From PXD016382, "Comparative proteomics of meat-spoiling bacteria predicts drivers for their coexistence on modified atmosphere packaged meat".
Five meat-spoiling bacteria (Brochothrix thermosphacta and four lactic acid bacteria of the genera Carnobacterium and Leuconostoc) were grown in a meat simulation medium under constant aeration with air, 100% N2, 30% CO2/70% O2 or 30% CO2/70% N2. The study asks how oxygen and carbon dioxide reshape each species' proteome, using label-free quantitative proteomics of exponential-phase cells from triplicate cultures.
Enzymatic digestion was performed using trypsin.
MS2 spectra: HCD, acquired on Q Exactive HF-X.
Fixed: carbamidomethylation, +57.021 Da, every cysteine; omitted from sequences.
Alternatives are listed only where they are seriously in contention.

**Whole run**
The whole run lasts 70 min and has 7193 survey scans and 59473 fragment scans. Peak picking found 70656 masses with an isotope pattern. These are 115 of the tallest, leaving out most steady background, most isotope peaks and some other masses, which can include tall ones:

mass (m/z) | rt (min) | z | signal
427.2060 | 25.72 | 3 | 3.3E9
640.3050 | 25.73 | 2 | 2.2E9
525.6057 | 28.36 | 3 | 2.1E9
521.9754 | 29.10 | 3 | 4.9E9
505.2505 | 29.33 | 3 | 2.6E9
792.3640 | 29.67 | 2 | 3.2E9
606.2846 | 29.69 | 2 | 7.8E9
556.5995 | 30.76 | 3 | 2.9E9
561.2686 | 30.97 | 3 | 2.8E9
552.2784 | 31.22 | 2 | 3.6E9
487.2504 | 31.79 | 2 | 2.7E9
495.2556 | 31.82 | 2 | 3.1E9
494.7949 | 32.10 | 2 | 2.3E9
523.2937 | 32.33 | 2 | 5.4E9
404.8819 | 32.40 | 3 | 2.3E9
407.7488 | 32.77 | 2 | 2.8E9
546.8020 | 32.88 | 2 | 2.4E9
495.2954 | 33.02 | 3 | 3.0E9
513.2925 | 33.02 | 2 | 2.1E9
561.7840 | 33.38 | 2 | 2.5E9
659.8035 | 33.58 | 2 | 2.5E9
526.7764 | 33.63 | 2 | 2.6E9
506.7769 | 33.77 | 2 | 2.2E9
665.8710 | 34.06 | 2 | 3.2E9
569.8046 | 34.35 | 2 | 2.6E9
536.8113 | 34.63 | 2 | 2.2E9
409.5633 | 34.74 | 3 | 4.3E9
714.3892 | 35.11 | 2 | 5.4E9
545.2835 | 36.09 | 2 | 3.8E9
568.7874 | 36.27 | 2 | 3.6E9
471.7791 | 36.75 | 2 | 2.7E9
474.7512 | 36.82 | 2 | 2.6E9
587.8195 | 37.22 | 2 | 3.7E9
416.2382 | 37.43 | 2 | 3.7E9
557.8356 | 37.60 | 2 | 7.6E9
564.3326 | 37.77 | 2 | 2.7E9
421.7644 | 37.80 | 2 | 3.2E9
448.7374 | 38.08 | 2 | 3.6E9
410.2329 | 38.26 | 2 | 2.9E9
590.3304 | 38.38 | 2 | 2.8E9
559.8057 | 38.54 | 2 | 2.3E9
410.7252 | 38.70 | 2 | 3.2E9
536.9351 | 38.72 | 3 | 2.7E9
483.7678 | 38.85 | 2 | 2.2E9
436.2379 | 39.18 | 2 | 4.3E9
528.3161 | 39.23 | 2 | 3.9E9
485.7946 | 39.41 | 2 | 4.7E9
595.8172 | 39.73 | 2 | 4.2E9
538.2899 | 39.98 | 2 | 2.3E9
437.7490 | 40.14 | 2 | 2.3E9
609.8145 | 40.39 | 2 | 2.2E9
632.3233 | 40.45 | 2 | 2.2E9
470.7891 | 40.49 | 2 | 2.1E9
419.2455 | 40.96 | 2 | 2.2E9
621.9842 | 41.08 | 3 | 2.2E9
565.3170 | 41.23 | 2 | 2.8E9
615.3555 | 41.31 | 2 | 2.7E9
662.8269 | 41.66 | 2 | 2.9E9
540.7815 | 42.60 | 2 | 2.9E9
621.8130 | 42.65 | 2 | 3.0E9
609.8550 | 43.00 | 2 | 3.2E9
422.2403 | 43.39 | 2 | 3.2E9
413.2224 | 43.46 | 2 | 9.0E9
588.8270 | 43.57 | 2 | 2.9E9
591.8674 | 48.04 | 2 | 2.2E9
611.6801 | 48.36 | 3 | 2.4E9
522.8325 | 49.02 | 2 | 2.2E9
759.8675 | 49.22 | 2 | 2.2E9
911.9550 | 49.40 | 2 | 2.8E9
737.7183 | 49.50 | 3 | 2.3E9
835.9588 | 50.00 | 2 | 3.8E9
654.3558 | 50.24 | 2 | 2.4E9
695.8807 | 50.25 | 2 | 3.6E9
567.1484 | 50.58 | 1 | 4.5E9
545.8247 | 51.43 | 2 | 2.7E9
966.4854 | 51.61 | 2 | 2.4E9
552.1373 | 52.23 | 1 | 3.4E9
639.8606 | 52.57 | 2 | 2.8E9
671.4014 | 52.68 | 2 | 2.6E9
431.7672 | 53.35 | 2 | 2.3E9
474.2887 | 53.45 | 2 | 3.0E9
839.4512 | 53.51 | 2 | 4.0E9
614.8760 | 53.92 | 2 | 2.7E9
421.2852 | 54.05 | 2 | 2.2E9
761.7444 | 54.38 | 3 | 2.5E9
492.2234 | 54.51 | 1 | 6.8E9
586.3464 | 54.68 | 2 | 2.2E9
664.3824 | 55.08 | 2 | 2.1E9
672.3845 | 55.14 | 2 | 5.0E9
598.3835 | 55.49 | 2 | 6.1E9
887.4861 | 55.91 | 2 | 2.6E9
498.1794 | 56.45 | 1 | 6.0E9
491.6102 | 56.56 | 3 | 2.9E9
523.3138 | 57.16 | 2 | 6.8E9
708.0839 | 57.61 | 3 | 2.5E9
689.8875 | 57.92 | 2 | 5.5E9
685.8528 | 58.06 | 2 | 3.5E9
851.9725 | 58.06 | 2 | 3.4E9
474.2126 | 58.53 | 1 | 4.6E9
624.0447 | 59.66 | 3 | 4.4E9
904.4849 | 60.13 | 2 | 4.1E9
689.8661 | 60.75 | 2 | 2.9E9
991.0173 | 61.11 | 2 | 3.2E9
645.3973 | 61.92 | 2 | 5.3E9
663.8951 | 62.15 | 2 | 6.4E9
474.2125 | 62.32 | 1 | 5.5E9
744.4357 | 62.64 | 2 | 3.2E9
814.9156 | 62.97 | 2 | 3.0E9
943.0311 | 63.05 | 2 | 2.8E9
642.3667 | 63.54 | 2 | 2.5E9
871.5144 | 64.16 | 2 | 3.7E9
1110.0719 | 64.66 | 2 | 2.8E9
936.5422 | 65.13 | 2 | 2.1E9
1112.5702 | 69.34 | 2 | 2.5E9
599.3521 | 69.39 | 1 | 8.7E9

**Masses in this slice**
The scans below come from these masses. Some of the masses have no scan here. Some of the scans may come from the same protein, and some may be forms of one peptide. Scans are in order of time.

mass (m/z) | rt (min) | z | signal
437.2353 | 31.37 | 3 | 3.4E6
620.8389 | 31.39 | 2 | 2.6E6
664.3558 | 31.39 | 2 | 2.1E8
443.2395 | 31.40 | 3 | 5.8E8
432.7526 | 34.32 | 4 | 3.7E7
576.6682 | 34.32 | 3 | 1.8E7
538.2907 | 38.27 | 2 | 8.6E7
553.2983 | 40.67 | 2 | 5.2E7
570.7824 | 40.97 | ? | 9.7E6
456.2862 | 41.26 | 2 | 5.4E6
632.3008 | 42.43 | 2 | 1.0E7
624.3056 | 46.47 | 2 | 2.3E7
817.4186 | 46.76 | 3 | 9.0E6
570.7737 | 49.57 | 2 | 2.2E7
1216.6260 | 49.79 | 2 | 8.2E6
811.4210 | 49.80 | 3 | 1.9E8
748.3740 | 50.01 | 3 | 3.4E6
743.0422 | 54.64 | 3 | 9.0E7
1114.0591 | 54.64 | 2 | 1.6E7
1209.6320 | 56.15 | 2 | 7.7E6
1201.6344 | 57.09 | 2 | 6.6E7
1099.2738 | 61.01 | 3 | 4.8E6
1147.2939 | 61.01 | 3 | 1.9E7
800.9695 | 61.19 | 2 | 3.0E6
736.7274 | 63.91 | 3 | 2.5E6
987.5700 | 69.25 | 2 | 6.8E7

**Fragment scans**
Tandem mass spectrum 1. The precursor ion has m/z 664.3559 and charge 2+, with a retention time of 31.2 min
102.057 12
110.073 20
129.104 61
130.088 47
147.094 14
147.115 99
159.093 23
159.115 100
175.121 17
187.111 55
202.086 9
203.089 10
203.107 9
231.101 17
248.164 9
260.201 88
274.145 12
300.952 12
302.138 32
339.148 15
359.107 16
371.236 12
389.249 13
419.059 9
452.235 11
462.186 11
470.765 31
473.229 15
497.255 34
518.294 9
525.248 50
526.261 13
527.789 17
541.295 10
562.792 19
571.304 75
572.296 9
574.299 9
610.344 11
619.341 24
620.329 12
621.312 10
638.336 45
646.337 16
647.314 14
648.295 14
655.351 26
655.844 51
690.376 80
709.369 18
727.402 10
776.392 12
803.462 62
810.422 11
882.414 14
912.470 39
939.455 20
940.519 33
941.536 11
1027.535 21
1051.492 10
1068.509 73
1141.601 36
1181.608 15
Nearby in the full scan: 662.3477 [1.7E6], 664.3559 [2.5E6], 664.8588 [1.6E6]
Candidate peptides: {"SVSNHIATEEIK": "99%"}
Assignments: 102.057 [immonium E], 110.073 [immonium H], 129.104 [y1-H2O], 130.088 [y1-NH3], 147.115 [y1], 159.115 [a2], 187.111 [b2], 202.086 [int(SN)], 203.107 [int(TE-CO)], 231.101 [int(TE)], 260.201 [y2], 274.145 [b3], 302.138 [int(ATE)], 339.148 [int(SNH)], 371.236 [y3-H2O], 389.249 [y3], 452.235 [int(SNHI)], 470.765 [y8 2+], 473.229 [int(TEEI)], 497.255 [a5], 518.294 [y4], 525.248 [b5], 527.789 [y9 2+], 562.792 [y10-NH3 2+], 571.304 [y10 2+], 610.344 [a6], 619.341 [y5], 620.329 [b6-H2O], 621.312 [b6-NH3], 638.336 [b6], 655.351 [p-H2O 2+], 655.844 [p-NH3 2+], 690.376 [y6], 709.369 [b7], 803.462 [y7], 810.422 [b8], 940.519 [y8], 1051.492 [b10-NH3], 1068.509 [b10], 1141.601 [y10]

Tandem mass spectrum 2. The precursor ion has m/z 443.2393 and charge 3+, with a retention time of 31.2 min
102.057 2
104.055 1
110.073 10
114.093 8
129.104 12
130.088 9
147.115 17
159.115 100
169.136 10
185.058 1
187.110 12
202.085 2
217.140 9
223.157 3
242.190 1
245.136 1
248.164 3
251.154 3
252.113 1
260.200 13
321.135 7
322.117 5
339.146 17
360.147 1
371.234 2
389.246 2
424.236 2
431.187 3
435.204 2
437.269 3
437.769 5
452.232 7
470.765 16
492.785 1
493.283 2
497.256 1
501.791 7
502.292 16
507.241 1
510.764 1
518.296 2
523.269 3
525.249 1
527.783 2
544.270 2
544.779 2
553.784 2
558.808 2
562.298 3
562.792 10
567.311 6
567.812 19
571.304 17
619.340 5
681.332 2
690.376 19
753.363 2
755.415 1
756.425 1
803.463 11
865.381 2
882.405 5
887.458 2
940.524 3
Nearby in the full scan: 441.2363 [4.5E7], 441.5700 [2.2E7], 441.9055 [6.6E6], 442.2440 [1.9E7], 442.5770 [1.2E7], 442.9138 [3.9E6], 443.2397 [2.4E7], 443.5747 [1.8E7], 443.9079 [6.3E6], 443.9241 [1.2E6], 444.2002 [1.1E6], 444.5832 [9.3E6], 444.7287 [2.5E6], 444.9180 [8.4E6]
The same neutral mass as scan 1, in a different charge state and at about the same time. The peaks in common include scan 1's y3, y5, y6, y7, y8, y8 2+, y9 2+ and y10 2+.
Candidate peptides: {"SVSNHIATEEIK": "99%"}
Assignments: 102.057 [immonium E], 110.073 [immonium H], 129.104 [y1-H2O], 130.088 [y1-NH3], 147.115 [y1], 159.115 [a2], 187.110 [b2], 202.085 [int(SN)], 223.157 [int(HI-CO)], 242.190 [y2-H2O], 251.154 [int(HI)], 252.113 [int(NH)], 260.200 [y2], 321.135 [int(SNH-H2O)], 339.146 [int(SNH)], 360.147 [int(TEE)], 371.234 [y3-H2O], 389.246 [y3], 431.187 [int(ATEE)], 452.232 [int(SNHI)], 470.765 [y8 2+], 497.256 [a5], 507.241 [b5-H2O], 525.249 [b5], 527.783 [y9 2+], 562.298 [y10-H2O 2+], 562.792 [y10-NH3 2+], 571.304 [y10 2+], 619.340 [y5], 690.376 [y6], 803.463 [y7], 940.524 [y8]

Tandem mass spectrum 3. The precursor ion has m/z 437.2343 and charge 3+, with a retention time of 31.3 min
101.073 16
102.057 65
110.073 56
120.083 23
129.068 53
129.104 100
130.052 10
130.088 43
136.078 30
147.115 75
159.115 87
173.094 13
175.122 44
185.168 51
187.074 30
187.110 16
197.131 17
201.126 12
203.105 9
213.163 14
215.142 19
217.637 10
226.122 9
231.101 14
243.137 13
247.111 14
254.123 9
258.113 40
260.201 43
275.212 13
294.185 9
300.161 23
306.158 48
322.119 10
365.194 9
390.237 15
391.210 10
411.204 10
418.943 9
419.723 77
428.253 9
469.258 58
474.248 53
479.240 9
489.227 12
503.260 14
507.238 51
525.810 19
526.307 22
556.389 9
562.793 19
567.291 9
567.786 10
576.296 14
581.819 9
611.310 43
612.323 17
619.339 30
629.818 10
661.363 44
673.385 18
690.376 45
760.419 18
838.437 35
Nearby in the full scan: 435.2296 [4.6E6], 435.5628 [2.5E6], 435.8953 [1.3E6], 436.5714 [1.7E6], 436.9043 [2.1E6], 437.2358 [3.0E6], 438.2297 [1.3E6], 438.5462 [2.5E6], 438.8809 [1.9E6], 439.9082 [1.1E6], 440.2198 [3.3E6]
Relative to scan 2, this peptide measures about 18.01 Da lighter. The peaks in common include scan 2's b2, y1, y2, y5 and y6. Moved by the same mass: that scan's b5 to 507.238.
Candidate peptides: {"SVS[Dehydrated]NHIATEEIK": "80%", "anything else": "20%"}
Assignments: 102.057 [immonium E], 110.073 [immonium H], 129.104 [y1-H2O], 130.088 [y1-NH3], 147.115 [y1], 159.115 [a2], 187.110 [b2], 254.123 [b5 2+], 260.201 [y2], 479.240 [a5], 489.227 [b5-H2O], 507.238 [b5], 619.339 [y5], 690.376 [y6]

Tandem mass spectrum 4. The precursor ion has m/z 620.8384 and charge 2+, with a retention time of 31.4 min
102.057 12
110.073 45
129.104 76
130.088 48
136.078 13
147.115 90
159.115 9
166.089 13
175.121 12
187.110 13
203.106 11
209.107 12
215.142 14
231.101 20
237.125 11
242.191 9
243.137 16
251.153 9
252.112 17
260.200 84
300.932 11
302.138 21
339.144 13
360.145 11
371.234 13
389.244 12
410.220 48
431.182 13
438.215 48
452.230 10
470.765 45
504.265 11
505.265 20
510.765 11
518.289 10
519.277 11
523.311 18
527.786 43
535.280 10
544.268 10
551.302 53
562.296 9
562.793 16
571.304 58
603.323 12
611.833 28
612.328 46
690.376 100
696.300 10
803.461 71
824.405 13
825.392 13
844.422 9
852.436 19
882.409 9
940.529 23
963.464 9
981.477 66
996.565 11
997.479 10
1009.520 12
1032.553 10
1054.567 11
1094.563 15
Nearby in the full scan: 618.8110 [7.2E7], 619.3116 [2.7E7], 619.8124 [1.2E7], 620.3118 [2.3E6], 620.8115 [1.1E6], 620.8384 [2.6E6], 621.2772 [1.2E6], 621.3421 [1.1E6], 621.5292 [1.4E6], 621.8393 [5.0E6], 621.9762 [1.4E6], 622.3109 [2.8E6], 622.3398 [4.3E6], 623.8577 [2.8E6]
Relative to scan 2, the neutral mass is about 87.03 Da lighter. The two peak together, so the shorter may have broken off the longer in the ion source. The peaks in common include scan 2's y2, y3, y6, y7, y8, y8 2+, y9 2+ and y10 2+. Shifted by that mass: that scan's b5 to 438.215 (b4 here).
Candidate peptides: {"VSNHIATEEIK": "99%"}
Assignments: 102.057 [immonium E], 110.073 [immonium H], 129.104 [y1-H2O], 130.088 [y1-NH3], 147.115 [y1], 159.115 [a2], 187.110 [b2], 203.106 [int(TE-CO)], 215.142 [int(EI-CO)], 231.101 [int(TE)], 242.191 [y2-H2O], 243.137 [int(EI)], 251.153 [int(HI)], 252.112 [int(NH)], 260.200 [y2], 302.138 [int(ATE)], 339.144 [int(SNH)], 360.145 [int(TEE)], 371.234 [y3-H2O], 389.244 [y3], 410.220 [a4], 431.182 [int(ATEE)], 438.215 [b4], 452.230 [int(SNHI)], 470.765 [y8 2+], 518.289 [y4], 519.277 [y9-NH3 2+], 527.786 [y9 2+], 551.302 [b5], 562.296 [y10-H2O 2+], 562.793 [y10-NH3 2+], 571.304 [y10 2+], 611.833 [p-H2O 2+], 612.328 [p-NH3 2+], 690.376 [y6], 803.461 [y7], 852.436 [b8], 940.529 [y8], 963.464 [b9-H2O], 981.477 [b9], 1054.567 [y9], 1094.563 [b10]

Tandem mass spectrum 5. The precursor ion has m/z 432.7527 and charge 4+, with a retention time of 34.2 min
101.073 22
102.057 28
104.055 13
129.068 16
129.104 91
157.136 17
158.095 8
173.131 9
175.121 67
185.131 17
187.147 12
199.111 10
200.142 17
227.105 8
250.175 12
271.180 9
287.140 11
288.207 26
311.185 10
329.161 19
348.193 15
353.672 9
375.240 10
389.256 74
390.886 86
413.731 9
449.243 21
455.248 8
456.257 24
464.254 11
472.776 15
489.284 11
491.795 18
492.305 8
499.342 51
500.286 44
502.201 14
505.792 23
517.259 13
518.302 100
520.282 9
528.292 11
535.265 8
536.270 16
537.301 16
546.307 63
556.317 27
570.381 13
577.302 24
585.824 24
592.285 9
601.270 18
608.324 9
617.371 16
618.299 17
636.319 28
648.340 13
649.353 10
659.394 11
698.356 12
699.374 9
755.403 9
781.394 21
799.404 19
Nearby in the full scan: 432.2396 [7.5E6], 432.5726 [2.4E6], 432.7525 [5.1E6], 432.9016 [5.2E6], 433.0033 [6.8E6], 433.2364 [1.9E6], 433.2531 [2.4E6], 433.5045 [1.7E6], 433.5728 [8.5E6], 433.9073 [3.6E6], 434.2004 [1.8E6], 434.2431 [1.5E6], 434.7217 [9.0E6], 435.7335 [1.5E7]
Candidate peptides: {"IAKPSREEVTVETLR": "99%"}
Assignments: 102.057 [immonium E], 157.136 [a2], 158.095 [y1-NH3], 175.121 [y1], 185.131 [b2], 271.180 [y2-NH3], 288.207 [y2], 389.256 [y3], 456.257 [b8 2+], 500.286 [y4-H2O], 505.792 [b9 2+], 518.302 [y4], 556.317 [b10 2+], 617.371 [y5], 698.356 [int(PSREEV)]

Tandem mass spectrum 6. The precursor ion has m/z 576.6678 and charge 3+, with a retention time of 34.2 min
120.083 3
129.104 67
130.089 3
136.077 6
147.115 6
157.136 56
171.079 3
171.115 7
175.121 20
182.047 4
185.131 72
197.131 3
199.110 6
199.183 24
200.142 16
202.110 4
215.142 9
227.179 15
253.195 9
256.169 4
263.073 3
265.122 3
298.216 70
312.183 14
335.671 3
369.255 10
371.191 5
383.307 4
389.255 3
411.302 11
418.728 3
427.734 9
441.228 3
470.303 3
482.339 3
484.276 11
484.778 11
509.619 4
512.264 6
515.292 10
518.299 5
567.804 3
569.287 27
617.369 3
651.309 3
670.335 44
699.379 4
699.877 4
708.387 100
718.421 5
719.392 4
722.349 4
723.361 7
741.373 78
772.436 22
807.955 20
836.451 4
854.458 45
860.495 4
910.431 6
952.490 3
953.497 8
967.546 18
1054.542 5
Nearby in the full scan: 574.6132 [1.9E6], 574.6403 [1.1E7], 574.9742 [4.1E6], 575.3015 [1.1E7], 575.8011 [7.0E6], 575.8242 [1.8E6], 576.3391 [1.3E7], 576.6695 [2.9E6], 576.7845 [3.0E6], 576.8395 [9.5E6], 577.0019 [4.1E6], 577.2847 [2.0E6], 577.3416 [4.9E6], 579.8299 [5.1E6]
The same neutral mass as scan 5, in a different charge state and at about the same time. Recurring here: that scan's b2, y1, y3, y4 and y5.
Candidate peptides: {"IAKPSREEVTVETLR": "99%"}
Assignments: 157.136 [a2], 175.121 [y1], 185.131 [b2], 197.131 [b4-NH3 2+], 389.255 [y3], 515.292 [y13 3+], 518.299 [y4], 617.369 [y5], 699.379 [y12-H2O 2+], 699.877 [y12-NH3 2+], 708.387 [y12 2+], 718.421 [y6], 772.436 [y13 2+], 807.955 [y14 2+]
Probably mixed in: AIIIATGAEHR [z=2] - 298.216 [b3], 312.183 [y2], 411.302 [b4], 441.228 [y3], 482.339 [b5], 512.264 [y4], 569.287 [y5], 670.335 [y6], 741.373 [y7], 854.458 [y8], 967.546 [y9]

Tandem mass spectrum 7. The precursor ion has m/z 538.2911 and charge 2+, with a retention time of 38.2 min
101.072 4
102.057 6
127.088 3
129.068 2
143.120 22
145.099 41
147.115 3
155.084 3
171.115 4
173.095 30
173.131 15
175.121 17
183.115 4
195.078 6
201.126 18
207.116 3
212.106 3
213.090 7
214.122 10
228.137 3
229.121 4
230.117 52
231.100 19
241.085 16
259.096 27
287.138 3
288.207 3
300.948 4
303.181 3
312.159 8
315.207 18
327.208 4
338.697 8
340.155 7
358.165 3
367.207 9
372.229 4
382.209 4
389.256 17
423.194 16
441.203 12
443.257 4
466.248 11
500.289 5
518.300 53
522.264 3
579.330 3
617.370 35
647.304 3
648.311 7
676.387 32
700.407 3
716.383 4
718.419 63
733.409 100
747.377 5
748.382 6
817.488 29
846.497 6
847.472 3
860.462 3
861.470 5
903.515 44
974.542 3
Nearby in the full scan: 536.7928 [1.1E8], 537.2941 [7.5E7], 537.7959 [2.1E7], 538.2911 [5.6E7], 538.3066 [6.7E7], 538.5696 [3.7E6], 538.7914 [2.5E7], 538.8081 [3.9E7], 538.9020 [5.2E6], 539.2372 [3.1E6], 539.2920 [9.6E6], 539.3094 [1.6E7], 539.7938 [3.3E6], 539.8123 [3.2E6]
Against scan 6, this peptide measures about 652.41 Da lighter. Shared peaks include that scan's y1, y3, y4, y5 and y6.
Candidate peptides: {"EEVTVETLR": "99%"}
Assignments: 102.057 [a1], 175.121 [y1], 231.100 [a2], 241.085 [b2-H2O], 259.096 [b2], 288.207 [y2], 340.155 [b3-H2O], 358.165 [b3], 372.229 [y3-NH3], 389.256 [y3], 441.203 [b4-H2O], 443.257 [int(VETL)], 500.289 [y4-H2O], 518.300 [y4], 617.370 [y5], 700.407 [y6-H2O], 718.419 [y6], 817.488 [y7]
Probably mixed in: TAGIGPIYQR [z=2] - 173.095 [b2], 230.117 [b3], 303.181 [y2], 466.248 [y3], 579.330 [y4], 676.387 [y5], 733.409 [y6], 846.497 [y7], 903.515 [y8]

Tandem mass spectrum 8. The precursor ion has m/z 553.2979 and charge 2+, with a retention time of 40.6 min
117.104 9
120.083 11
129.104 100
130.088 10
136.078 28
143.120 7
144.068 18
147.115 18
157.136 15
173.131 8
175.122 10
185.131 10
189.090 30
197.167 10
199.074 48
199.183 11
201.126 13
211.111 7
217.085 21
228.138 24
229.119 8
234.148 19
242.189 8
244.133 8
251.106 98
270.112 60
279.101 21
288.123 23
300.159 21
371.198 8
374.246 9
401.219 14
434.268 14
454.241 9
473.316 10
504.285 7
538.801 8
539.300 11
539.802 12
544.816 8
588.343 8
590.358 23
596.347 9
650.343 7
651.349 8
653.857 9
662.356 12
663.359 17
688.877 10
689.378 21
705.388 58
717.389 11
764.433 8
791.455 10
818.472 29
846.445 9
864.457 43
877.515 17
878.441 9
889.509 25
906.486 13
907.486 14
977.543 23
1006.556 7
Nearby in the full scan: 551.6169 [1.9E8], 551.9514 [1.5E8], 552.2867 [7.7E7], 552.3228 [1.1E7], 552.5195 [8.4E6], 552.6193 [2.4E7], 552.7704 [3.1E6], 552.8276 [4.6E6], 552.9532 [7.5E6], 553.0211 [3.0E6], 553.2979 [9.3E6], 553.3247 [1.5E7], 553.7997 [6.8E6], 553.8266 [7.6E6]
Candidate peptides: {"DTAIDGVSISK": "99%"}
Assignments: 129.104 [y1-H2O], 130.088 [y1-NH3], 147.115 [y1], 189.090 [a2], 199.074 [b2-H2O], 217.085 [b2], 234.148 [y2], 244.133 [int(GVS)], 270.112 [b3-H2O], 288.123 [b3], 300.159 [int(AID)], 434.268 [y4], 590.358 [y6], 705.388 [y7], 818.472 [y8], 889.509 [y9]
Probably mixed in: KLFEDVNIK [z=2] - 242.189 [b2], 374.246 [y3], 473.316 [y4], 588.343 [y5], 717.389 [y6], 846.445 [b7], 864.457 [y7], 977.543 [y8]

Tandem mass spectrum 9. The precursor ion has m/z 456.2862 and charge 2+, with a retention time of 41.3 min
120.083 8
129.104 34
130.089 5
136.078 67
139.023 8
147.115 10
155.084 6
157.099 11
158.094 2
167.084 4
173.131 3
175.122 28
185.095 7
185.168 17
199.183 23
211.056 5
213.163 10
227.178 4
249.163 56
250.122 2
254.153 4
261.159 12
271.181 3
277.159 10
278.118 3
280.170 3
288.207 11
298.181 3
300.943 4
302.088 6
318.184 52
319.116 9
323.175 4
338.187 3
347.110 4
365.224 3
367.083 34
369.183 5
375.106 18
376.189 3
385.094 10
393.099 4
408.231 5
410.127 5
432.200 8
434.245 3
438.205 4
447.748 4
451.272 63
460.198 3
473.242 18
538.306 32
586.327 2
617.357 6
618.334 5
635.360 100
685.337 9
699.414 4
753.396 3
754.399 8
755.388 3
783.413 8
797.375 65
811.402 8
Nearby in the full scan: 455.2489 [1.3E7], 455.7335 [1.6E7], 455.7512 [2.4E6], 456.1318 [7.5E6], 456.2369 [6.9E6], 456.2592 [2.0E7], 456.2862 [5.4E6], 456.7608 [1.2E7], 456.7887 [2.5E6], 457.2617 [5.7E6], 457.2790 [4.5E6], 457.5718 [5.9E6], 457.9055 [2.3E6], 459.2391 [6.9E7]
Candidate peptides: {"VIILPN[Deamidated]NK": "90%"}
Assignments: 129.104 [y1-H2O], 130.089 [y1-NH3], 147.115 [y1], 185.168 [a2], 213.163 [b2], 261.159 [y2], 376.189 [y3], 473.242 [y4], 586.327 [y5], 699.414 [y6]

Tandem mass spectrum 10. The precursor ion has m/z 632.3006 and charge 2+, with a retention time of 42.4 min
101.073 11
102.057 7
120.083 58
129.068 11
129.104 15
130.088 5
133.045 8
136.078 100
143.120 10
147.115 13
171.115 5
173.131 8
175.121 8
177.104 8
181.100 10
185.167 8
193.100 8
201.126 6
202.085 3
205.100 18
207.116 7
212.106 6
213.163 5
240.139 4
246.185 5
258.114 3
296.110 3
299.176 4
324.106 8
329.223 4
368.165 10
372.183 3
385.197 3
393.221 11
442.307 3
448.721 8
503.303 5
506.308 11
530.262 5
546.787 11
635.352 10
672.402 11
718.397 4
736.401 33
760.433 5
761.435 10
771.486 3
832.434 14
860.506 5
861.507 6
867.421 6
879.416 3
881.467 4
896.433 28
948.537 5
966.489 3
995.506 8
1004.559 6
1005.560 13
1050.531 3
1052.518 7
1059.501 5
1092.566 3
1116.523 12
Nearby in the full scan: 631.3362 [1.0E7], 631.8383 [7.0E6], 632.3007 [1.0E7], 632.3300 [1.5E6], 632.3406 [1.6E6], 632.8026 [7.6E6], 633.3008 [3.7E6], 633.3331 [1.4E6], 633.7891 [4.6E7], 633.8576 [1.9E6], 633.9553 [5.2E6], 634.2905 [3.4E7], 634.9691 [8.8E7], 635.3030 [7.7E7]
Candidate peptides: {"FGYCTEIM[Oxidation]VK": "99%"}
Assignments: 102.057 [immonium E], 120.083 [immonium F], 129.104 [y1-H2O], 130.088 [y1-NH3], 133.045 [immonium C(cam)], 136.078 [immonium Y], 147.115 [y1], 177.104 [a2], 205.100 [b2], 246.185 [y2], 296.110 [int(YC-CO)], 324.106 [int(YC)], 329.223 [y3-CH4SO], 368.165 [b3], 393.221 [y3], 442.307 [y4-CH4SO], 448.721 [y7 2+], 506.308 [y4], 635.352 [y5], 672.402 [y6-CH4SO], 718.397 [y6-H2O], 736.401 [y6], 832.434 [y7-CH4SO], 896.433 [y7], 995.506 [y8-CH4SO], 1052.518 [y9-CH4SO], 1059.501 [y8], 1116.523 [y9]

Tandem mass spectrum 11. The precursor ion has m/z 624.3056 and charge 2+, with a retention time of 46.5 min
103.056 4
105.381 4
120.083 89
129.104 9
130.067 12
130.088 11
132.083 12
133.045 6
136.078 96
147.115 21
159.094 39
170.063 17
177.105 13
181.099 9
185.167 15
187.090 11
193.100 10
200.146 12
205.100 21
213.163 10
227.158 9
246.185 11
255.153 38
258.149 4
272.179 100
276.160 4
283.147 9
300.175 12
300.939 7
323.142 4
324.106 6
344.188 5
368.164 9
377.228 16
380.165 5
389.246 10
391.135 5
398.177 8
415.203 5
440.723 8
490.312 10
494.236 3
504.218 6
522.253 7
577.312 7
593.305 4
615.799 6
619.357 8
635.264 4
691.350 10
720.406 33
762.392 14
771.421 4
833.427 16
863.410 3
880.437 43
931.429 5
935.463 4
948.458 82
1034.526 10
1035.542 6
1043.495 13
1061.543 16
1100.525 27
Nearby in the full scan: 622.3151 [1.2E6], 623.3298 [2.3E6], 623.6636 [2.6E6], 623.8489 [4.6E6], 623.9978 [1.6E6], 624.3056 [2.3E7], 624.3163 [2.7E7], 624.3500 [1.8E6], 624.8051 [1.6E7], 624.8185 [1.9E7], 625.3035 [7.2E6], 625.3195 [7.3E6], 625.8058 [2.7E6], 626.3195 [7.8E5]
Against scan 10, the neutral mass is about 15.99 Da lighter. Shared peaks include that scan's b2, b3, y1 and y2. Shifted by that mass: that scan's y3 to 377.228, y4 to 490.312, y5 to 619.357, y6 to 720.406, y7 to 880.437.
Candidate peptides: {"FGYCTEIMVK": "99%"}
Assignments: 120.083 [immonium F], 129.104 [y1-H2O], 130.088 [y1-NH3], 133.045 [immonium C(cam)], 136.078 [immonium Y], 147.115 [y1], 177.105 [a2], 187.090 [b2-H2O], 205.100 [b2], 246.185 [y2], 324.106 [int(YC)], 344.188 [int(TEI)], 368.164 [b3], 377.228 [y3], 391.135 [int(CTE)], 440.723 [y7 2+], 490.312 [y4], 504.218 [int(CTEI)], 522.253 [y8 2+], 619.357 [y5], 720.406 [y6], 863.410 [y7-NH3], 880.437 [y7], 1043.495 [y8], 1100.525 [y9]
Probably mixed in: IVVDNIVMSEK [z=2] - 213.163 [b2], 276.160 [y2], 494.236 [y4], 593.305 [y5], 935.463 [y8], 1034.526 [y9]

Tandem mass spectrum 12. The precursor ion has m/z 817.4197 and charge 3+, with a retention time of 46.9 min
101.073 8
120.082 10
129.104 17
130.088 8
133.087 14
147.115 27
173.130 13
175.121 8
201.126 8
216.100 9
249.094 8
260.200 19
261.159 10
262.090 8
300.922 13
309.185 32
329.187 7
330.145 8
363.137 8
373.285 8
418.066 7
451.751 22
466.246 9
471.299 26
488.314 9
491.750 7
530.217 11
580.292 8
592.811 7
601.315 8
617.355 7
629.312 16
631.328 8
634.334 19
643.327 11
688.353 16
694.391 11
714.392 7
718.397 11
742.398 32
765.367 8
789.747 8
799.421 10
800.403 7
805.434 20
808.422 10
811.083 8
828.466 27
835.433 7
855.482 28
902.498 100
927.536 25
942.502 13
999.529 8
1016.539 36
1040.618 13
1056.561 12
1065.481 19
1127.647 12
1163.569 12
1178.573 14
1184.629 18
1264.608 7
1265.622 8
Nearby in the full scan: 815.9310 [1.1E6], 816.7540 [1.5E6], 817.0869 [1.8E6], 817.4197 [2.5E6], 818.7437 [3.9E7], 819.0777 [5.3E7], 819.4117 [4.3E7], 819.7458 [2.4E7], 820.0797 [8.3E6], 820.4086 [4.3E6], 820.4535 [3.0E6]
Candidate peptides: {"SLGAHYIISGGQTM[Oxidation]NPSTEDILK via the M+2 peak": "99%"}
Assignments: 101.073 [immonium Q], 129.104 [y1-H2O], 130.088 [y1-NH3], 147.115 [y1], 173.130 [a2], 201.126 [b2], 249.094 [int(TM[Oxidation])], 260.200 [y2], 262.090 [int(M[Oxidation]N)], 309.185 [y5 2+], 329.187 [b4], 330.145 [int(SGGQ)], 363.137 [int(TM[Oxidation]N)], 373.285 [y3], 451.751 [y8 2+], 466.246 [b5], 488.314 [y4], 530.217 [int(PSTED)], 592.811 [b12 2+], 601.315 [a6], 617.355 [y5], 629.312 [b6], 634.334 [b13-H2O 2+], 718.397 [y6], 742.398 [b7], 765.367 [b15-NH3 2+], 805.434 [y7], 811.083 [p-NH3 3+], 855.482 [b8], 902.498 [y8], 999.529 [b10], 1016.539 [y9], 1056.561 [b11], 1163.569 [y10], 1184.629 [b12], 1264.608 [y11], 1265.622 [y11 isotope]

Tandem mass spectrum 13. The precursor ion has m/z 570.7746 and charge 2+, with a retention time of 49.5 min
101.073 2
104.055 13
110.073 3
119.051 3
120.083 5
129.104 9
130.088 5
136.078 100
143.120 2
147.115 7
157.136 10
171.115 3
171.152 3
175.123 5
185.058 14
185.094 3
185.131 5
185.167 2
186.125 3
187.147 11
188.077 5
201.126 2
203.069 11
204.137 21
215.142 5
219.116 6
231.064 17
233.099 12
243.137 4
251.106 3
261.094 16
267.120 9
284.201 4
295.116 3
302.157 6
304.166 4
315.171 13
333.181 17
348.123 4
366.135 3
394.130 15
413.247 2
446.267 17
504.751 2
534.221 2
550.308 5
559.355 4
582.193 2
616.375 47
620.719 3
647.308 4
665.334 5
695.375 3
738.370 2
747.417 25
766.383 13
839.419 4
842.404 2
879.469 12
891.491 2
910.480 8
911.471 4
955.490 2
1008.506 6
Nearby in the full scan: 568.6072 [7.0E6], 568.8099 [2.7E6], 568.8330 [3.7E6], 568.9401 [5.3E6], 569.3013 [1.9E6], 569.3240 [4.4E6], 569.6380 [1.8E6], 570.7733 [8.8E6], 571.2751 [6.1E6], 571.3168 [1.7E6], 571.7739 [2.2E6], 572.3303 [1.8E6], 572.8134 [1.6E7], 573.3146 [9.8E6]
Candidate peptides: {"DDYMGIIEGK": "99%"}
Assignments: 104.055 [immonium M], 129.104 [y1-H2O], 130.088 [y1-NH3], 136.078 [immonium Y], 143.120 [int(GI-CO)], 147.115 [y1], 171.115 [int(GI)], 186.125 [y2-H2O], 203.069 [a2], 204.137 [y2], 215.142 [int(IE-CO)], 231.064 [b2], 243.137 [int(IE)], 267.120 [int(YM-CO)], 284.201 [int(GII)], 295.116 [int(YM)], 302.157 [int(MGI)], 315.171 [y3-H2O], 333.181 [y3], 366.135 [a3], 394.130 [b3], 413.247 [int(GIIE)], 446.267 [y4], 504.751 [y9-NH3 2+], 559.355 [y5], 582.193 [b5], 616.375 [y6], 747.417 [y7], 910.480 [y8]

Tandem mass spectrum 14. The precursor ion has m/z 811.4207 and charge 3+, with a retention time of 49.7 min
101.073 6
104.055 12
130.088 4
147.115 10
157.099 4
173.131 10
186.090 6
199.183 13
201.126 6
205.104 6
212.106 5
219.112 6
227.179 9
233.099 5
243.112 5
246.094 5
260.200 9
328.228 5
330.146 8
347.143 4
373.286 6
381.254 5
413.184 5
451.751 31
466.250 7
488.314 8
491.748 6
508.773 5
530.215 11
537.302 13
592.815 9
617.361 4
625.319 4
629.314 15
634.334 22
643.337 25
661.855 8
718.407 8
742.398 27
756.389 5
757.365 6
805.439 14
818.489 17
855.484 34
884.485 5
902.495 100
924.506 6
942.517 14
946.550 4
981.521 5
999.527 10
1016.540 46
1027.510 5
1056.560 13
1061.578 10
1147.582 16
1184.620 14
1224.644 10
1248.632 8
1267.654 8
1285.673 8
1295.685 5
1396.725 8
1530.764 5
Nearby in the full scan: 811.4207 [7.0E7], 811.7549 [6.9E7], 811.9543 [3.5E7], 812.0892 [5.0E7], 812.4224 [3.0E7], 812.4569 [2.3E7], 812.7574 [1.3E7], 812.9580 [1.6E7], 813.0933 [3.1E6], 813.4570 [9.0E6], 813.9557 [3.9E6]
Candidate peptides: {"SLGAHYIISGGQTMNPSTEDILK": "99%"}
Assignments: 101.073 [immonium Q], 104.055 [immonium M], 130.088 [y1-NH3], 147.115 [y1], 173.131 [a2], 186.090 [int(GQ)], 199.183 [int(II-CO)], 201.126 [b2], 205.104 [int(TM-CO)], 212.106 [int(NP)], 227.179 [int(II)], 233.099 [int(TM)], 243.112 [int(GGQ)], 246.094 [int(MN)], 260.200 [y2], 330.146 [int(SGGQ)], 347.143 [int(TMN)], 373.286 [y3], 451.751 [y8 2+], 466.250 [b5], 488.314 [y4], 508.773 [y9 2+], 530.215 [int(PSTED)], 592.815 [b12 2+], 617.361 [y5], 629.314 [b6], 634.334 [b13-H2O 2+], 643.337 [b13 2+], 718.407 [y6], 742.398 [b7], 757.365 [b15-NH3 2+], 805.439 [y7], 855.484 [b8], 884.485 [y8-H2O], 902.495 [y8], 924.506 [b9-H2O], 942.517 [b9], 981.521 [b10-H2O], 1016.540 [y9], 1056.560 [b11], 1147.582 [y10], 1184.620 [b12], 1248.632 [y11], 1267.654 [b13-H2O], 1285.673 [b13], 1530.764 [b15]

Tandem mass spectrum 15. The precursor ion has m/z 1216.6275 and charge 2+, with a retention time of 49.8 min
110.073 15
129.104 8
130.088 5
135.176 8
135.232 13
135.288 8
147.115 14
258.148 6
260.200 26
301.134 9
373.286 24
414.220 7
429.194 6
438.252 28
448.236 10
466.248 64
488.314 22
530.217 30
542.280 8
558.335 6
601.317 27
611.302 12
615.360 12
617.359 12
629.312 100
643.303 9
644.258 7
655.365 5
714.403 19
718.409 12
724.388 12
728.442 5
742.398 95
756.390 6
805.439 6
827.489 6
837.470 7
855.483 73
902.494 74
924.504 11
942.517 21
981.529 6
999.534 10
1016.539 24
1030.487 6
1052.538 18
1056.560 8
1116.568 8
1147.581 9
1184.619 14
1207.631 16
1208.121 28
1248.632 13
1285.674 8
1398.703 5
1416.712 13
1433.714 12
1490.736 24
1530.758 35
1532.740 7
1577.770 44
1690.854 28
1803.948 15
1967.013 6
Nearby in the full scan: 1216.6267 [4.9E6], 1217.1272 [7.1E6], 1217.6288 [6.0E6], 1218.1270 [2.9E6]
Same neutral mass as scan 14, at another charge and at about the same time. The peaks in common include that scan's y4, y5, y6, y7, y8, y9, y10 and y11.
Candidate peptides: {"SLGAHYIISGGQTMNPSTEDILK": "99%"}
Assignments: 110.073 [immonium H], 129.104 [y1-H2O], 130.088 [y1-NH3], 147.115 [y1], 258.148 [b3], 260.200 [y2], 301.134 [int(HY)], 373.286 [y3], 414.220 [int(HYI)], 429.194 [int(GAHY)], 438.252 [a5], 448.236 [b5-H2O], 466.248 [b5], 488.314 [y4], 530.217 [int(PSTED)], 601.317 [a6], 611.302 [b6-H2O], 617.359 [y5], 629.312 [b6], 643.303 [int(PSTEDI)], 714.403 [a7], 718.409 [y6], 724.388 [b7-H2O], 742.398 [b7], 805.439 [y7], 827.489 [a8], 837.470 [b8-H2O], 855.483 [b8], 902.494 [y8], 924.504 [b9-H2O], 942.517 [b9], 981.529 [b10-H2O], 999.534 [b10], 1016.539 [y9], 1030.487 [b20 2+], 1052.538 [y19 2+], 1056.560 [b11], 1116.568 [y21 2+], 1147.581 [y10], 1184.619 [b12], 1207.631 [p-H2O 2+], 1208.121 [p-NH3 2+], 1248.632 [y11], 1285.674 [b13], 1398.703 [b14-H2O], 1416.712 [b14], 1433.714 [y13], 1490.736 [y14], 1530.758 [b15], 1577.770 [y15], 1690.854 [y16], 1803.948 [y17], 1967.013 [y18]

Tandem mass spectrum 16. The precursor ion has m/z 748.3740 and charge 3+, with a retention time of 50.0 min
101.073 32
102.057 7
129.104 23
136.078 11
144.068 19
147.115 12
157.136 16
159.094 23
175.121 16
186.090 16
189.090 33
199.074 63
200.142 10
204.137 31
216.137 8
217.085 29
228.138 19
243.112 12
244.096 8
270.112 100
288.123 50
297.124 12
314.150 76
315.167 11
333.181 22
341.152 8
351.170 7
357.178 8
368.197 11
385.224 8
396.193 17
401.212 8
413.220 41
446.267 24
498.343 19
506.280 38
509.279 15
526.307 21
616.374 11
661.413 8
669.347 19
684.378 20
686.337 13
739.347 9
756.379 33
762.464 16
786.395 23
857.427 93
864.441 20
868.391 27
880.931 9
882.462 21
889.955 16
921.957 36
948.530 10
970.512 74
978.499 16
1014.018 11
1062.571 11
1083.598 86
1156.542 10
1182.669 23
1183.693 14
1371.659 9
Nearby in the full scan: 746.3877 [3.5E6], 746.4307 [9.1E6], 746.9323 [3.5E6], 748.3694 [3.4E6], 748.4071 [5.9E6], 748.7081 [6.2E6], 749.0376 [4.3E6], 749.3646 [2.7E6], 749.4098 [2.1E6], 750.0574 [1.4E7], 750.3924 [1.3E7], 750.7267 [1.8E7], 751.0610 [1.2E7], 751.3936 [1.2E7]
Against scan 13, the neutral mass is about 1102.57 Da heavier. Recurring here: scan 13's y1, y2, y3, y4 and y6.
Candidate peptides: {"DTAIDGVSISKDDYM[Oxidation]GIIEGK": "99%"}
Assignments: 102.057 [immonium E], 129.104 [y1-H2O], 136.078 [immonium Y], 147.115 [y1], 189.090 [a2], 199.074 [b2-H2O], 204.137 [y2], 217.085 [b2], 270.112 [b3-H2O], 288.123 [b3], 315.167 [y3-H2O], 333.181 [y3], 401.212 [b4], 446.267 [y4], 616.374 [y6], 686.337 [y12 2+], 786.395 [y14 2+], 864.441 [y16 2+], 889.955 [y17-CH4SO 2+], 921.957 [y17 2+], 978.499 [y18 2+], 1014.018 [y19 2+], 1156.542 [y10], 1371.659 [y12]
Probably mixed in: ANQVLITSYPSFR [z=2] - 175.121 [y1], 186.090 [b2], 314.150 [b3], 413.220 [b4], 506.280 [y4], 526.307 [b5], 669.347 [y5], 756.379 [y6], 857.427 [y7], 970.512 [y8], 1083.598 [y9], 1182.669 [y10]

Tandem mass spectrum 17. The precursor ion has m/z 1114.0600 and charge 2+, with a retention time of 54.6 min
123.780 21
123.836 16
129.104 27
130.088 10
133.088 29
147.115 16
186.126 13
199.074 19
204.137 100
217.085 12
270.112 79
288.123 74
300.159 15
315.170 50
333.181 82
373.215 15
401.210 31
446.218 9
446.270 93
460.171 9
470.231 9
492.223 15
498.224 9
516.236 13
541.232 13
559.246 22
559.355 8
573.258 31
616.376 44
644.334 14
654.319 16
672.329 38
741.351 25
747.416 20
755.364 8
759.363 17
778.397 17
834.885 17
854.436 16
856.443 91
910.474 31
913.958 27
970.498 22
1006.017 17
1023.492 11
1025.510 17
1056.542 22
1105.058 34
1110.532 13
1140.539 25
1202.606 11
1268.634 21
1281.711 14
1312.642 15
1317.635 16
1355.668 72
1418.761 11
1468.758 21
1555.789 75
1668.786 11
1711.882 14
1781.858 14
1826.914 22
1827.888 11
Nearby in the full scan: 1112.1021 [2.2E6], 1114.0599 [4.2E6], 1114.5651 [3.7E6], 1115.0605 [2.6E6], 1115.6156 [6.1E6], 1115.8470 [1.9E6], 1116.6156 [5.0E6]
Relative to scan 16, the neutral mass is about 15.99 Da lighter. Recurring here: scan 16's b2, b3, b4, y1, y2, y3, y4 and y6. Shifted by that mass, divided by the ion's charge: scan 16's y10 to 1140.539, y12 to 1355.668, y14 2+ to 778.397, y16 2+ to 856.443, y17 2+ to 913.958.
Candidate peptides: {"DTAIDGVSISKDDYMGIIEGK": "99%"}
Assignments: 129.104 [y1-H2O], 130.088 [y1-NH3], 147.115 [y1], 186.126 [y2-H2O], 199.074 [b2-H2O], 204.137 [y2], 217.085 [b2], 270.112 [b3-H2O], 288.123 [b3], 300.159 [int(AID)], 315.170 [y3-H2O], 333.181 [y3], 373.215 [a4], 401.210 [b4], 446.270 [y4], 498.224 [b5-H2O], 516.236 [b5], 559.355 [y5], 573.258 [b6], 616.376 [y6], 644.334 [a7], 654.319 [b7-H2O], 672.329 [b7], 741.351 [b8-H2O], 747.416 [y7], 759.363 [b8], 778.397 [y14 2+], 834.885 [b16 2+], 854.436 [b9-H2O], 856.443 [y16 2+], 910.474 [y8], 913.958 [y17 2+], 970.498 [y18 2+], 1006.017 [y19 2+], 1025.510 [y9], 1056.542 [y20 2+], 1105.058 [p-H2O 2+], 1140.539 [y10], 1202.606 [b12], 1268.634 [y11], 1317.635 [b13], 1355.668 [y12], 1468.758 [y13], 1555.789 [y14], 1711.882 [y16], 1781.858 [b17], 1826.914 [y17]

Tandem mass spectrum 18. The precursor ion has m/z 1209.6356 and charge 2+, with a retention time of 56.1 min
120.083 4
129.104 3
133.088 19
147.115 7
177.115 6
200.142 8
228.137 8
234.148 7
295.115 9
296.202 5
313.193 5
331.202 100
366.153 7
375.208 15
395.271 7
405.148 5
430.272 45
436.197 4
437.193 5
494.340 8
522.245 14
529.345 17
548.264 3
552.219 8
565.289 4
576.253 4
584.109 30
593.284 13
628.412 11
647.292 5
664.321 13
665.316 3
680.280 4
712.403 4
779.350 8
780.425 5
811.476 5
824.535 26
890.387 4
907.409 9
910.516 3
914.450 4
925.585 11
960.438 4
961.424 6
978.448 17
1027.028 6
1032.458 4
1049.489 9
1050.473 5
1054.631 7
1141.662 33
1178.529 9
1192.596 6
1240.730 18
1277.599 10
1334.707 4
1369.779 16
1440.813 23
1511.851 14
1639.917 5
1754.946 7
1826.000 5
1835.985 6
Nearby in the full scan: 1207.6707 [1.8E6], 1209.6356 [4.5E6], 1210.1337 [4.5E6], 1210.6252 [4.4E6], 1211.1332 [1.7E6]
Candidate peptides: {"NIFM[Oxidation]AADQAAEVSETPVVVVPSK": "99%"}
Assignments: 120.083 [immonium F], 129.104 [y1-H2O], 147.115 [y1], 200.142 [a2], 228.137 [b2], 234.148 [y2], 295.115 [int(FM[Oxidation])], 296.202 [int(PVV)], 313.193 [y3-H2O], 331.202 [y3], 366.153 [int(FM[Oxidation]A)], 375.208 [b3], 395.271 [int(PVVV)], 405.148 [int(M[Oxidation]AAD)], 430.272 [y4], 437.193 [int(FM[Oxidation]AA)], 494.340 [int(PVVVV)], 522.245 [b4], 529.345 [y5], 565.289 [a5], 576.253 [b5-NH3], 593.284 [b5], 628.412 [y6], 647.292 [b6-NH3], 664.321 [b6], 712.403 [y14-NH3 2+], 779.350 [b7], 824.535 [y8], 890.387 [b8-NH3], 907.409 [b8], 914.450 [b9-CH4SO], 925.585 [y9], 960.438 [b9-H2O], 961.424 [b9-NH3], 978.448 [b9], 1032.458 [b10-NH3], 1049.489 [b10], 1054.631 [y10], 1141.662 [y11], 1178.529 [b11], 1240.730 [y12], 1277.599 [b12], 1369.779 [y13], 1440.813 [y14], 1511.851 [y15], 1639.917 [y16], 1754.946 [y17]

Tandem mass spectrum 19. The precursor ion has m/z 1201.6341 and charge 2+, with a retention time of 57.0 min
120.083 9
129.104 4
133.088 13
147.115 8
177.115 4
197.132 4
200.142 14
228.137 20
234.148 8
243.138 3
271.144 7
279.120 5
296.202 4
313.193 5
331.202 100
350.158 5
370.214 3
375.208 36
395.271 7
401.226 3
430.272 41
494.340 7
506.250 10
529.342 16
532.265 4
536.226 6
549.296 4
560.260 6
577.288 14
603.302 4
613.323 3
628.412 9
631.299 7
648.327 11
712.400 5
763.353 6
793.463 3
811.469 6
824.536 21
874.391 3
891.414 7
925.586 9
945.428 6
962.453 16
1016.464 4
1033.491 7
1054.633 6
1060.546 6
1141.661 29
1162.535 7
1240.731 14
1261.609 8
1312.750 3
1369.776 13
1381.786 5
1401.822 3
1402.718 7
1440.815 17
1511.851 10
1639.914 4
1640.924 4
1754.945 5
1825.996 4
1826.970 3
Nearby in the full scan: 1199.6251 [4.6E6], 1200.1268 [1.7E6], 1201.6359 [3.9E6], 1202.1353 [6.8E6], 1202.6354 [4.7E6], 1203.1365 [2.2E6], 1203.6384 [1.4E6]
Relative to scan 18, the neutral mass is about 16.00 Da lighter. Shared peaks include that scan's y10, y11, y12, y13, y14, y15, y16 and y17. Moved by the same mass: scan 18's b4 to 506.250, b5 to 577.288, b6 to 648.327, b7 to 763.353, b8 to 891.414.
Candidate peptides: {"NIFMAADQAAEVSETPVVVVPSK": "99%"}
Assignments: 120.083 [immonium F], 129.104 [y1-H2O], 147.115 [y1], 197.132 [int(PV)], 200.142 [a2], 228.137 [b2], 234.148 [y2], 271.144 [int(QAA)], 279.120 [int(FM)], 296.202 [int(PVV)], 313.193 [y3-H2O], 331.202 [y3], 350.158 [int(FMA)], 375.208 [b3], 395.271 [int(PVVV)], 430.272 [y4], 494.340 [int(PVVVV)], 506.250 [b4], 529.342 [y5], 549.296 [a5], 560.260 [b5-NH3], 577.288 [b5], 628.412 [y6], 631.299 [b6-NH3], 648.327 [b6], 712.400 [y14-NH3 2+], 763.353 [b7], 824.536 [y8], 874.391 [b8-NH3], 891.414 [b8], 925.586 [y9], 945.428 [b9-NH3], 962.453 [b9], 1016.464 [b10-NH3], 1033.491 [b10], 1054.633 [y10], 1141.661 [y11], 1162.535 [b11], 1240.731 [y12], 1261.609 [b12], 1369.776 [y13], 1440.815 [y14], 1511.851 [y15], 1639.914 [y16], 1640.924 [y16 isotope], 1754.945 [y17], 1825.996 [y18]

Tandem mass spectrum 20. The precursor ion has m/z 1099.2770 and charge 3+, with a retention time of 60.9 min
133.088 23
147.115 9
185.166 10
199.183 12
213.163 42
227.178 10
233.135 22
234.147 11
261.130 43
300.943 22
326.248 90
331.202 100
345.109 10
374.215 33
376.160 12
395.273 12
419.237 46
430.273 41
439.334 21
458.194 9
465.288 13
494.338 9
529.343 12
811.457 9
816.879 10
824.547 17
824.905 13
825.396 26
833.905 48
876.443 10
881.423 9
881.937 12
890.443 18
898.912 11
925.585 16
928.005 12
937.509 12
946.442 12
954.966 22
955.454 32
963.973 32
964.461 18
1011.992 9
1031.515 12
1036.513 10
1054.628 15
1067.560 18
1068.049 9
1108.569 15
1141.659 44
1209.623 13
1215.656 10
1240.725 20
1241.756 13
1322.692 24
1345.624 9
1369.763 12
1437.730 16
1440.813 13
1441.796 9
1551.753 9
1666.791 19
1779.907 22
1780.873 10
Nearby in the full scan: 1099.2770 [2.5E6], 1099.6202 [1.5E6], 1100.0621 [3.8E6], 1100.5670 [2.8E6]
Candidate peptides: {"VIILPN[Deamidated]NKNIFMAADQAAEVSETPVVVVPSK via the M+1 peak": "35%", "VIILPNNKN[Deamidated]IFMAADQAAEVSETPVVVVPSK via the M+1 peak": "25%", "VIILPNN[Deamidated]KNIFMAADQAAEVSETPVVVVPSK via the M+1 peak": "20%", "VIILPNNKNIFMAADQ[Deamidated]AAEVSETPVVVVPSK via the M+1 peak": "5%"}
Assignments for the first candidate: 147.115 [y1], 185.166 [a2], 213.163 [b2], 234.147 [y2], 326.248 [b3], 331.202 [y3], 395.273 [int(PVVV)], 430.273 [y4], 439.334 [b4], 494.338 [int(PVVVV)], 529.343 [y5], 811.457 [y16-H2O 2+], 925.585 [y9], 928.005 [b17 2+], 1054.628 [y10], 1141.659 [y11], 1240.725 [y12], 1322.692 [y25 2+], 1369.763 [y13], 1440.813 [y14]

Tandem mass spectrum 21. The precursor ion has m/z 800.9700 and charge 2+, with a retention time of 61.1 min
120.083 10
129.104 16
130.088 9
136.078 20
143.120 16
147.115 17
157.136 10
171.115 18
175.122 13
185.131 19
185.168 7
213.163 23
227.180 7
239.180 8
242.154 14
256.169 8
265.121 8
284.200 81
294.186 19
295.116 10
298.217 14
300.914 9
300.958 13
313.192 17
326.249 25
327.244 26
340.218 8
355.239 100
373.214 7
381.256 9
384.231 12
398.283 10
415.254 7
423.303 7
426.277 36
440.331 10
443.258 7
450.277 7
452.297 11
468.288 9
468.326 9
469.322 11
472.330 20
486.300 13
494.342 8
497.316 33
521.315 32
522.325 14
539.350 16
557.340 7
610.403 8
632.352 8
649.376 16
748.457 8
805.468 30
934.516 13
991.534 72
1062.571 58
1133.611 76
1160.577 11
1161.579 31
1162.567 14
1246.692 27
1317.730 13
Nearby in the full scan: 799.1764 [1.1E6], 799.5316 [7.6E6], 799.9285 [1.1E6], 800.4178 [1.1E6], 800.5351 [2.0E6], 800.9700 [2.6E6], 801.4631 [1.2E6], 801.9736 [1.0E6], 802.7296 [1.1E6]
Candidate peptides: {"GIIAIAAGEGVQNLFK": "99%"}
Assignments: 120.083 [immonium F], 129.104 [y1-H2O], 130.088 [y1-NH3], 143.120 [a2], 147.115 [y1], 157.136 [int(IA-CO)], 171.115 [b2], 185.131 [int(IA)], 227.180 [int(II)], 256.169 [int(AIA)], 284.200 [b3], 294.186 [y2], 298.217 [int(IIA)], 313.192 [int(IAAG)], 327.244 [a4], 355.239 [b4], 440.331 [a5], 468.326 [b5], 521.315 [y4], 610.403 [b7], 632.352 [y5-NH3], 649.376 [y5], 805.468 [y7], 934.516 [y8], 991.534 [y9], 1062.571 [y10], 1133.611 [y11], 1246.692 [y12], 1317.730 [y13]

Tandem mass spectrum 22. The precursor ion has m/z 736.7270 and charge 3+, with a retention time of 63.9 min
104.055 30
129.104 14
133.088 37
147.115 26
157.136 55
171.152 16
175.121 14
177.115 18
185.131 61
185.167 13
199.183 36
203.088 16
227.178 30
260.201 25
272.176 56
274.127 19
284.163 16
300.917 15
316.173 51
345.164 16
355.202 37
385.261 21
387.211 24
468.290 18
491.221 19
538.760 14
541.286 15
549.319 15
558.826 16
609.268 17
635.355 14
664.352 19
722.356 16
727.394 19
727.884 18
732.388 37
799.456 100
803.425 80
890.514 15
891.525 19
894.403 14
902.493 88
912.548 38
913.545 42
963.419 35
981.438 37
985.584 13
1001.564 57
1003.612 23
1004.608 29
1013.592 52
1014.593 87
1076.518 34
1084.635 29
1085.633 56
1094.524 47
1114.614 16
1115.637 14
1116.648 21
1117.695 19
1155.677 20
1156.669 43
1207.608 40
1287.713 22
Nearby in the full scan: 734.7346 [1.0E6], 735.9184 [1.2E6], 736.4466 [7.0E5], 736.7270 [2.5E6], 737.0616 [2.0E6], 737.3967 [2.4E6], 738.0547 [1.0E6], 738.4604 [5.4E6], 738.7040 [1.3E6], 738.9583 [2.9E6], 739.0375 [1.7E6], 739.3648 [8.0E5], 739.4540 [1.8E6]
Candidate peptides: {"N[Deamidated]HLNEIGDSLLVVADDEIIK": "75%", "NHLN[Deamidated]EIGDSLLVVADDEIIK": "20%"}
The site of the modification is ambiguous.
Assignments for the first candidate: 129.104 [y1-H2O], 147.115 [y1], 260.201 [y2], 491.221 [b9 2+], 538.760 [b10-H2O 2+], 549.319 [y10-NH3 2+], 609.268 [b5], 722.356 [b6], 732.388 [y6], 803.425 [y7], 894.403 [b8], 902.493 [y8], 963.419 [b9-H2O], 981.438 [b9], 1001.564 [y9], 1076.518 [b10-H2O], 1094.524 [b10], 1207.608 [b11]

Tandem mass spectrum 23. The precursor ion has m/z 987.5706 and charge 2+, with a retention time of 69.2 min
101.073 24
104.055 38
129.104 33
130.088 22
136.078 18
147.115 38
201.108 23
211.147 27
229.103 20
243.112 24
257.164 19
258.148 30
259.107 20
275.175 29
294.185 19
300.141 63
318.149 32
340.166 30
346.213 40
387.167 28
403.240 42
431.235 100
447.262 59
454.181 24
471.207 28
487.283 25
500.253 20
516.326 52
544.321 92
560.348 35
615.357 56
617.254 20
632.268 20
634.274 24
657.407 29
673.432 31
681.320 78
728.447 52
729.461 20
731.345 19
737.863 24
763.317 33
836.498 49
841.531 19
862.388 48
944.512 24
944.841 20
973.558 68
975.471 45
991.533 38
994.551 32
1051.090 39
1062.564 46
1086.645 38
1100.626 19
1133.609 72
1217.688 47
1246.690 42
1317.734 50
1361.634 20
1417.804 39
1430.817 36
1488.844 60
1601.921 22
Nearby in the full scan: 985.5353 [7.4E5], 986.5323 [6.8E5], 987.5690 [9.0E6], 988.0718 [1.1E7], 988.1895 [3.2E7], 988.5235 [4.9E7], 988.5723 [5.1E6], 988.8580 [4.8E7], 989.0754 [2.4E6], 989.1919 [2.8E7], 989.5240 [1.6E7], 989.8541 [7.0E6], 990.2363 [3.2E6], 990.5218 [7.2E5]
Compared with scan 21, the neutral mass is about 373.20 Da heavier. Shared peaks include that scan's y1, y2, y9, y10, y11, y12 and y13. Moved by the same mass: scan 21's b2 to 544.321 (b5 here), b3 to 657.407 (b6 here), b4 to 728.447 (b7 here), b5 to 841.531 (b8 here).
Candidate peptides: {"IPYGIIAIAAGEGVQNLFK": "99%"}
Assignments: 101.073 [immonium Q], 129.104 [y1-H2O], 130.088 [y1-NH3], 136.078 [immonium Y], 147.115 [y1], 211.147 [b2], 294.185 [y2], 318.149 [int(PYG)], 346.213 [a3], 403.240 [a4], 431.235 [b4], 516.326 [a5], 544.321 [b5], 615.357 [int(PYGIIA)], 657.407 [b6], 728.447 [b7], 841.531 [b8], 991.533 [y9], 1062.564 [y10], 1133.609 [y11], 1246.690 [y12], 1317.734 [y13], 1430.817 [y14]

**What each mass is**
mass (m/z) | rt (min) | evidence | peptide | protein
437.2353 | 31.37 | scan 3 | SVS[Dehydrated]NHIATEEIK (uncertain) | DhaL domain-containing protein (A0A2R8A0M3), if the peptide is right
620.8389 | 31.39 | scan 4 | VSNHIATEEIK | DhaL domain-containing protein (A0A2R8A0M3)
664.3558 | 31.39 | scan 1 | SVSNHIATEEIK | DhaL domain-containing protein (A0A2R8A0M3)
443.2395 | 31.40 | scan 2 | SVSNHIATEEIK | DhaL domain-containing protein (A0A2R8A0M3)
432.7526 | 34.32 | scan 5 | IAKPSREEVTVETLR | DhaL domain-containing protein (A0A2R8A0M3)
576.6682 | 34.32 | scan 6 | IAKPSREEVTVETLR | DhaL domain-containing protein (A0A2R8A0M3)
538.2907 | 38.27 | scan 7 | EEVTVETLR | DhaL domain-containing protein (A0A2R8A0M3)
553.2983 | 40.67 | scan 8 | DTAIDGVSISK | DhaL domain-containing protein (A0A2R8A0M3)
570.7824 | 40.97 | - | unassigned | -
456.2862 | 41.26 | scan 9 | VIILPN[Deamidated]NK | DhaL domain-containing protein (A0A2R8A0M3)
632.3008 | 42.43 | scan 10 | FGYCTEIM[Oxidation]VK | DhaL domain-containing protein (A0A2R8A0M3)
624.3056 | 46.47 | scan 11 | FGYCTEIMVK | DhaL domain-containing protein (A0A2R8A0M3)
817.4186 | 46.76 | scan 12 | SLGAHYIISGGQTM[Oxidation]NPSTEDILK via the M+2 peak | DhaL domain-containing protein (A0A2R8A0M3)
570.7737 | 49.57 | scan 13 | DDYMGIIEGK | DhaL domain-containing protein (A0A2R8A0M3)
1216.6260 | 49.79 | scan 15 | SLGAHYIISGGQTMNPSTEDILK | DhaL domain-containing protein (A0A2R8A0M3)
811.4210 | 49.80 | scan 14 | SLGAHYIISGGQTMNPSTEDILK | DhaL domain-containing protein (A0A2R8A0M3)
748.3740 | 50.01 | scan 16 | DTAIDGVSISKDDYM[Oxidation]GIIEGK | DhaL domain-containing protein (A0A2R8A0M3)
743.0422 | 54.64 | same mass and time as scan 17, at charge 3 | DTAIDGVSISKDDYMGIIEGK | DhaL domain-containing protein (A0A2R8A0M3)
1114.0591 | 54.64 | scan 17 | DTAIDGVSISKDDYMGIIEGK | DhaL domain-containing protein (A0A2R8A0M3)
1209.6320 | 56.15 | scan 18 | NIFM[Oxidation]AADQAAEVSETPVVVVPSK | DhaL domain-containing protein (A0A2R8A0M3)
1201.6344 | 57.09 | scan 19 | NIFMAADQAAEVSETPVVVVPSK | DhaL domain-containing protein (A0A2R8A0M3)
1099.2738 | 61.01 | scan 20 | VIILPN[Deamidated]NKNIFMAADQAAEVSETPVVVVPSK via the M+1 peak (uncertain) | DhaL domain-containing protein (A0A2R8A0M3)
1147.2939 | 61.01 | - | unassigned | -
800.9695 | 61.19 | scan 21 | GIIAIAAGEGVQNLFK | DhaL domain-containing protein (A0A2R8A0M3)
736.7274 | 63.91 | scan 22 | N[Deamidated]HLNEIGDSLLVVADDEIIK (site uncertain) | DhaL domain-containing protein (A0A2R8A0M3)
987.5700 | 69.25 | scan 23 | IPYGIIAIAAGEGVQNLFK | DhaL domain-containing protein (A0A2R8A0M3)

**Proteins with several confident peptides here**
- Scans 1, 2, 4, 5, 6, 7, 8, 9, 10, 11, 12, 13, 14, 15, 16, 17, 18, 19, 20, 21, 22 and 23: 15 peptides of DhaL domain-containing protein (CKN69_10815, A0A2R8A0M3). These scans cover residues 231-252, 270-289, 340-381, 391-421, 464-484 and 487-501 of its 557 residues. Scan 3 may belong here too.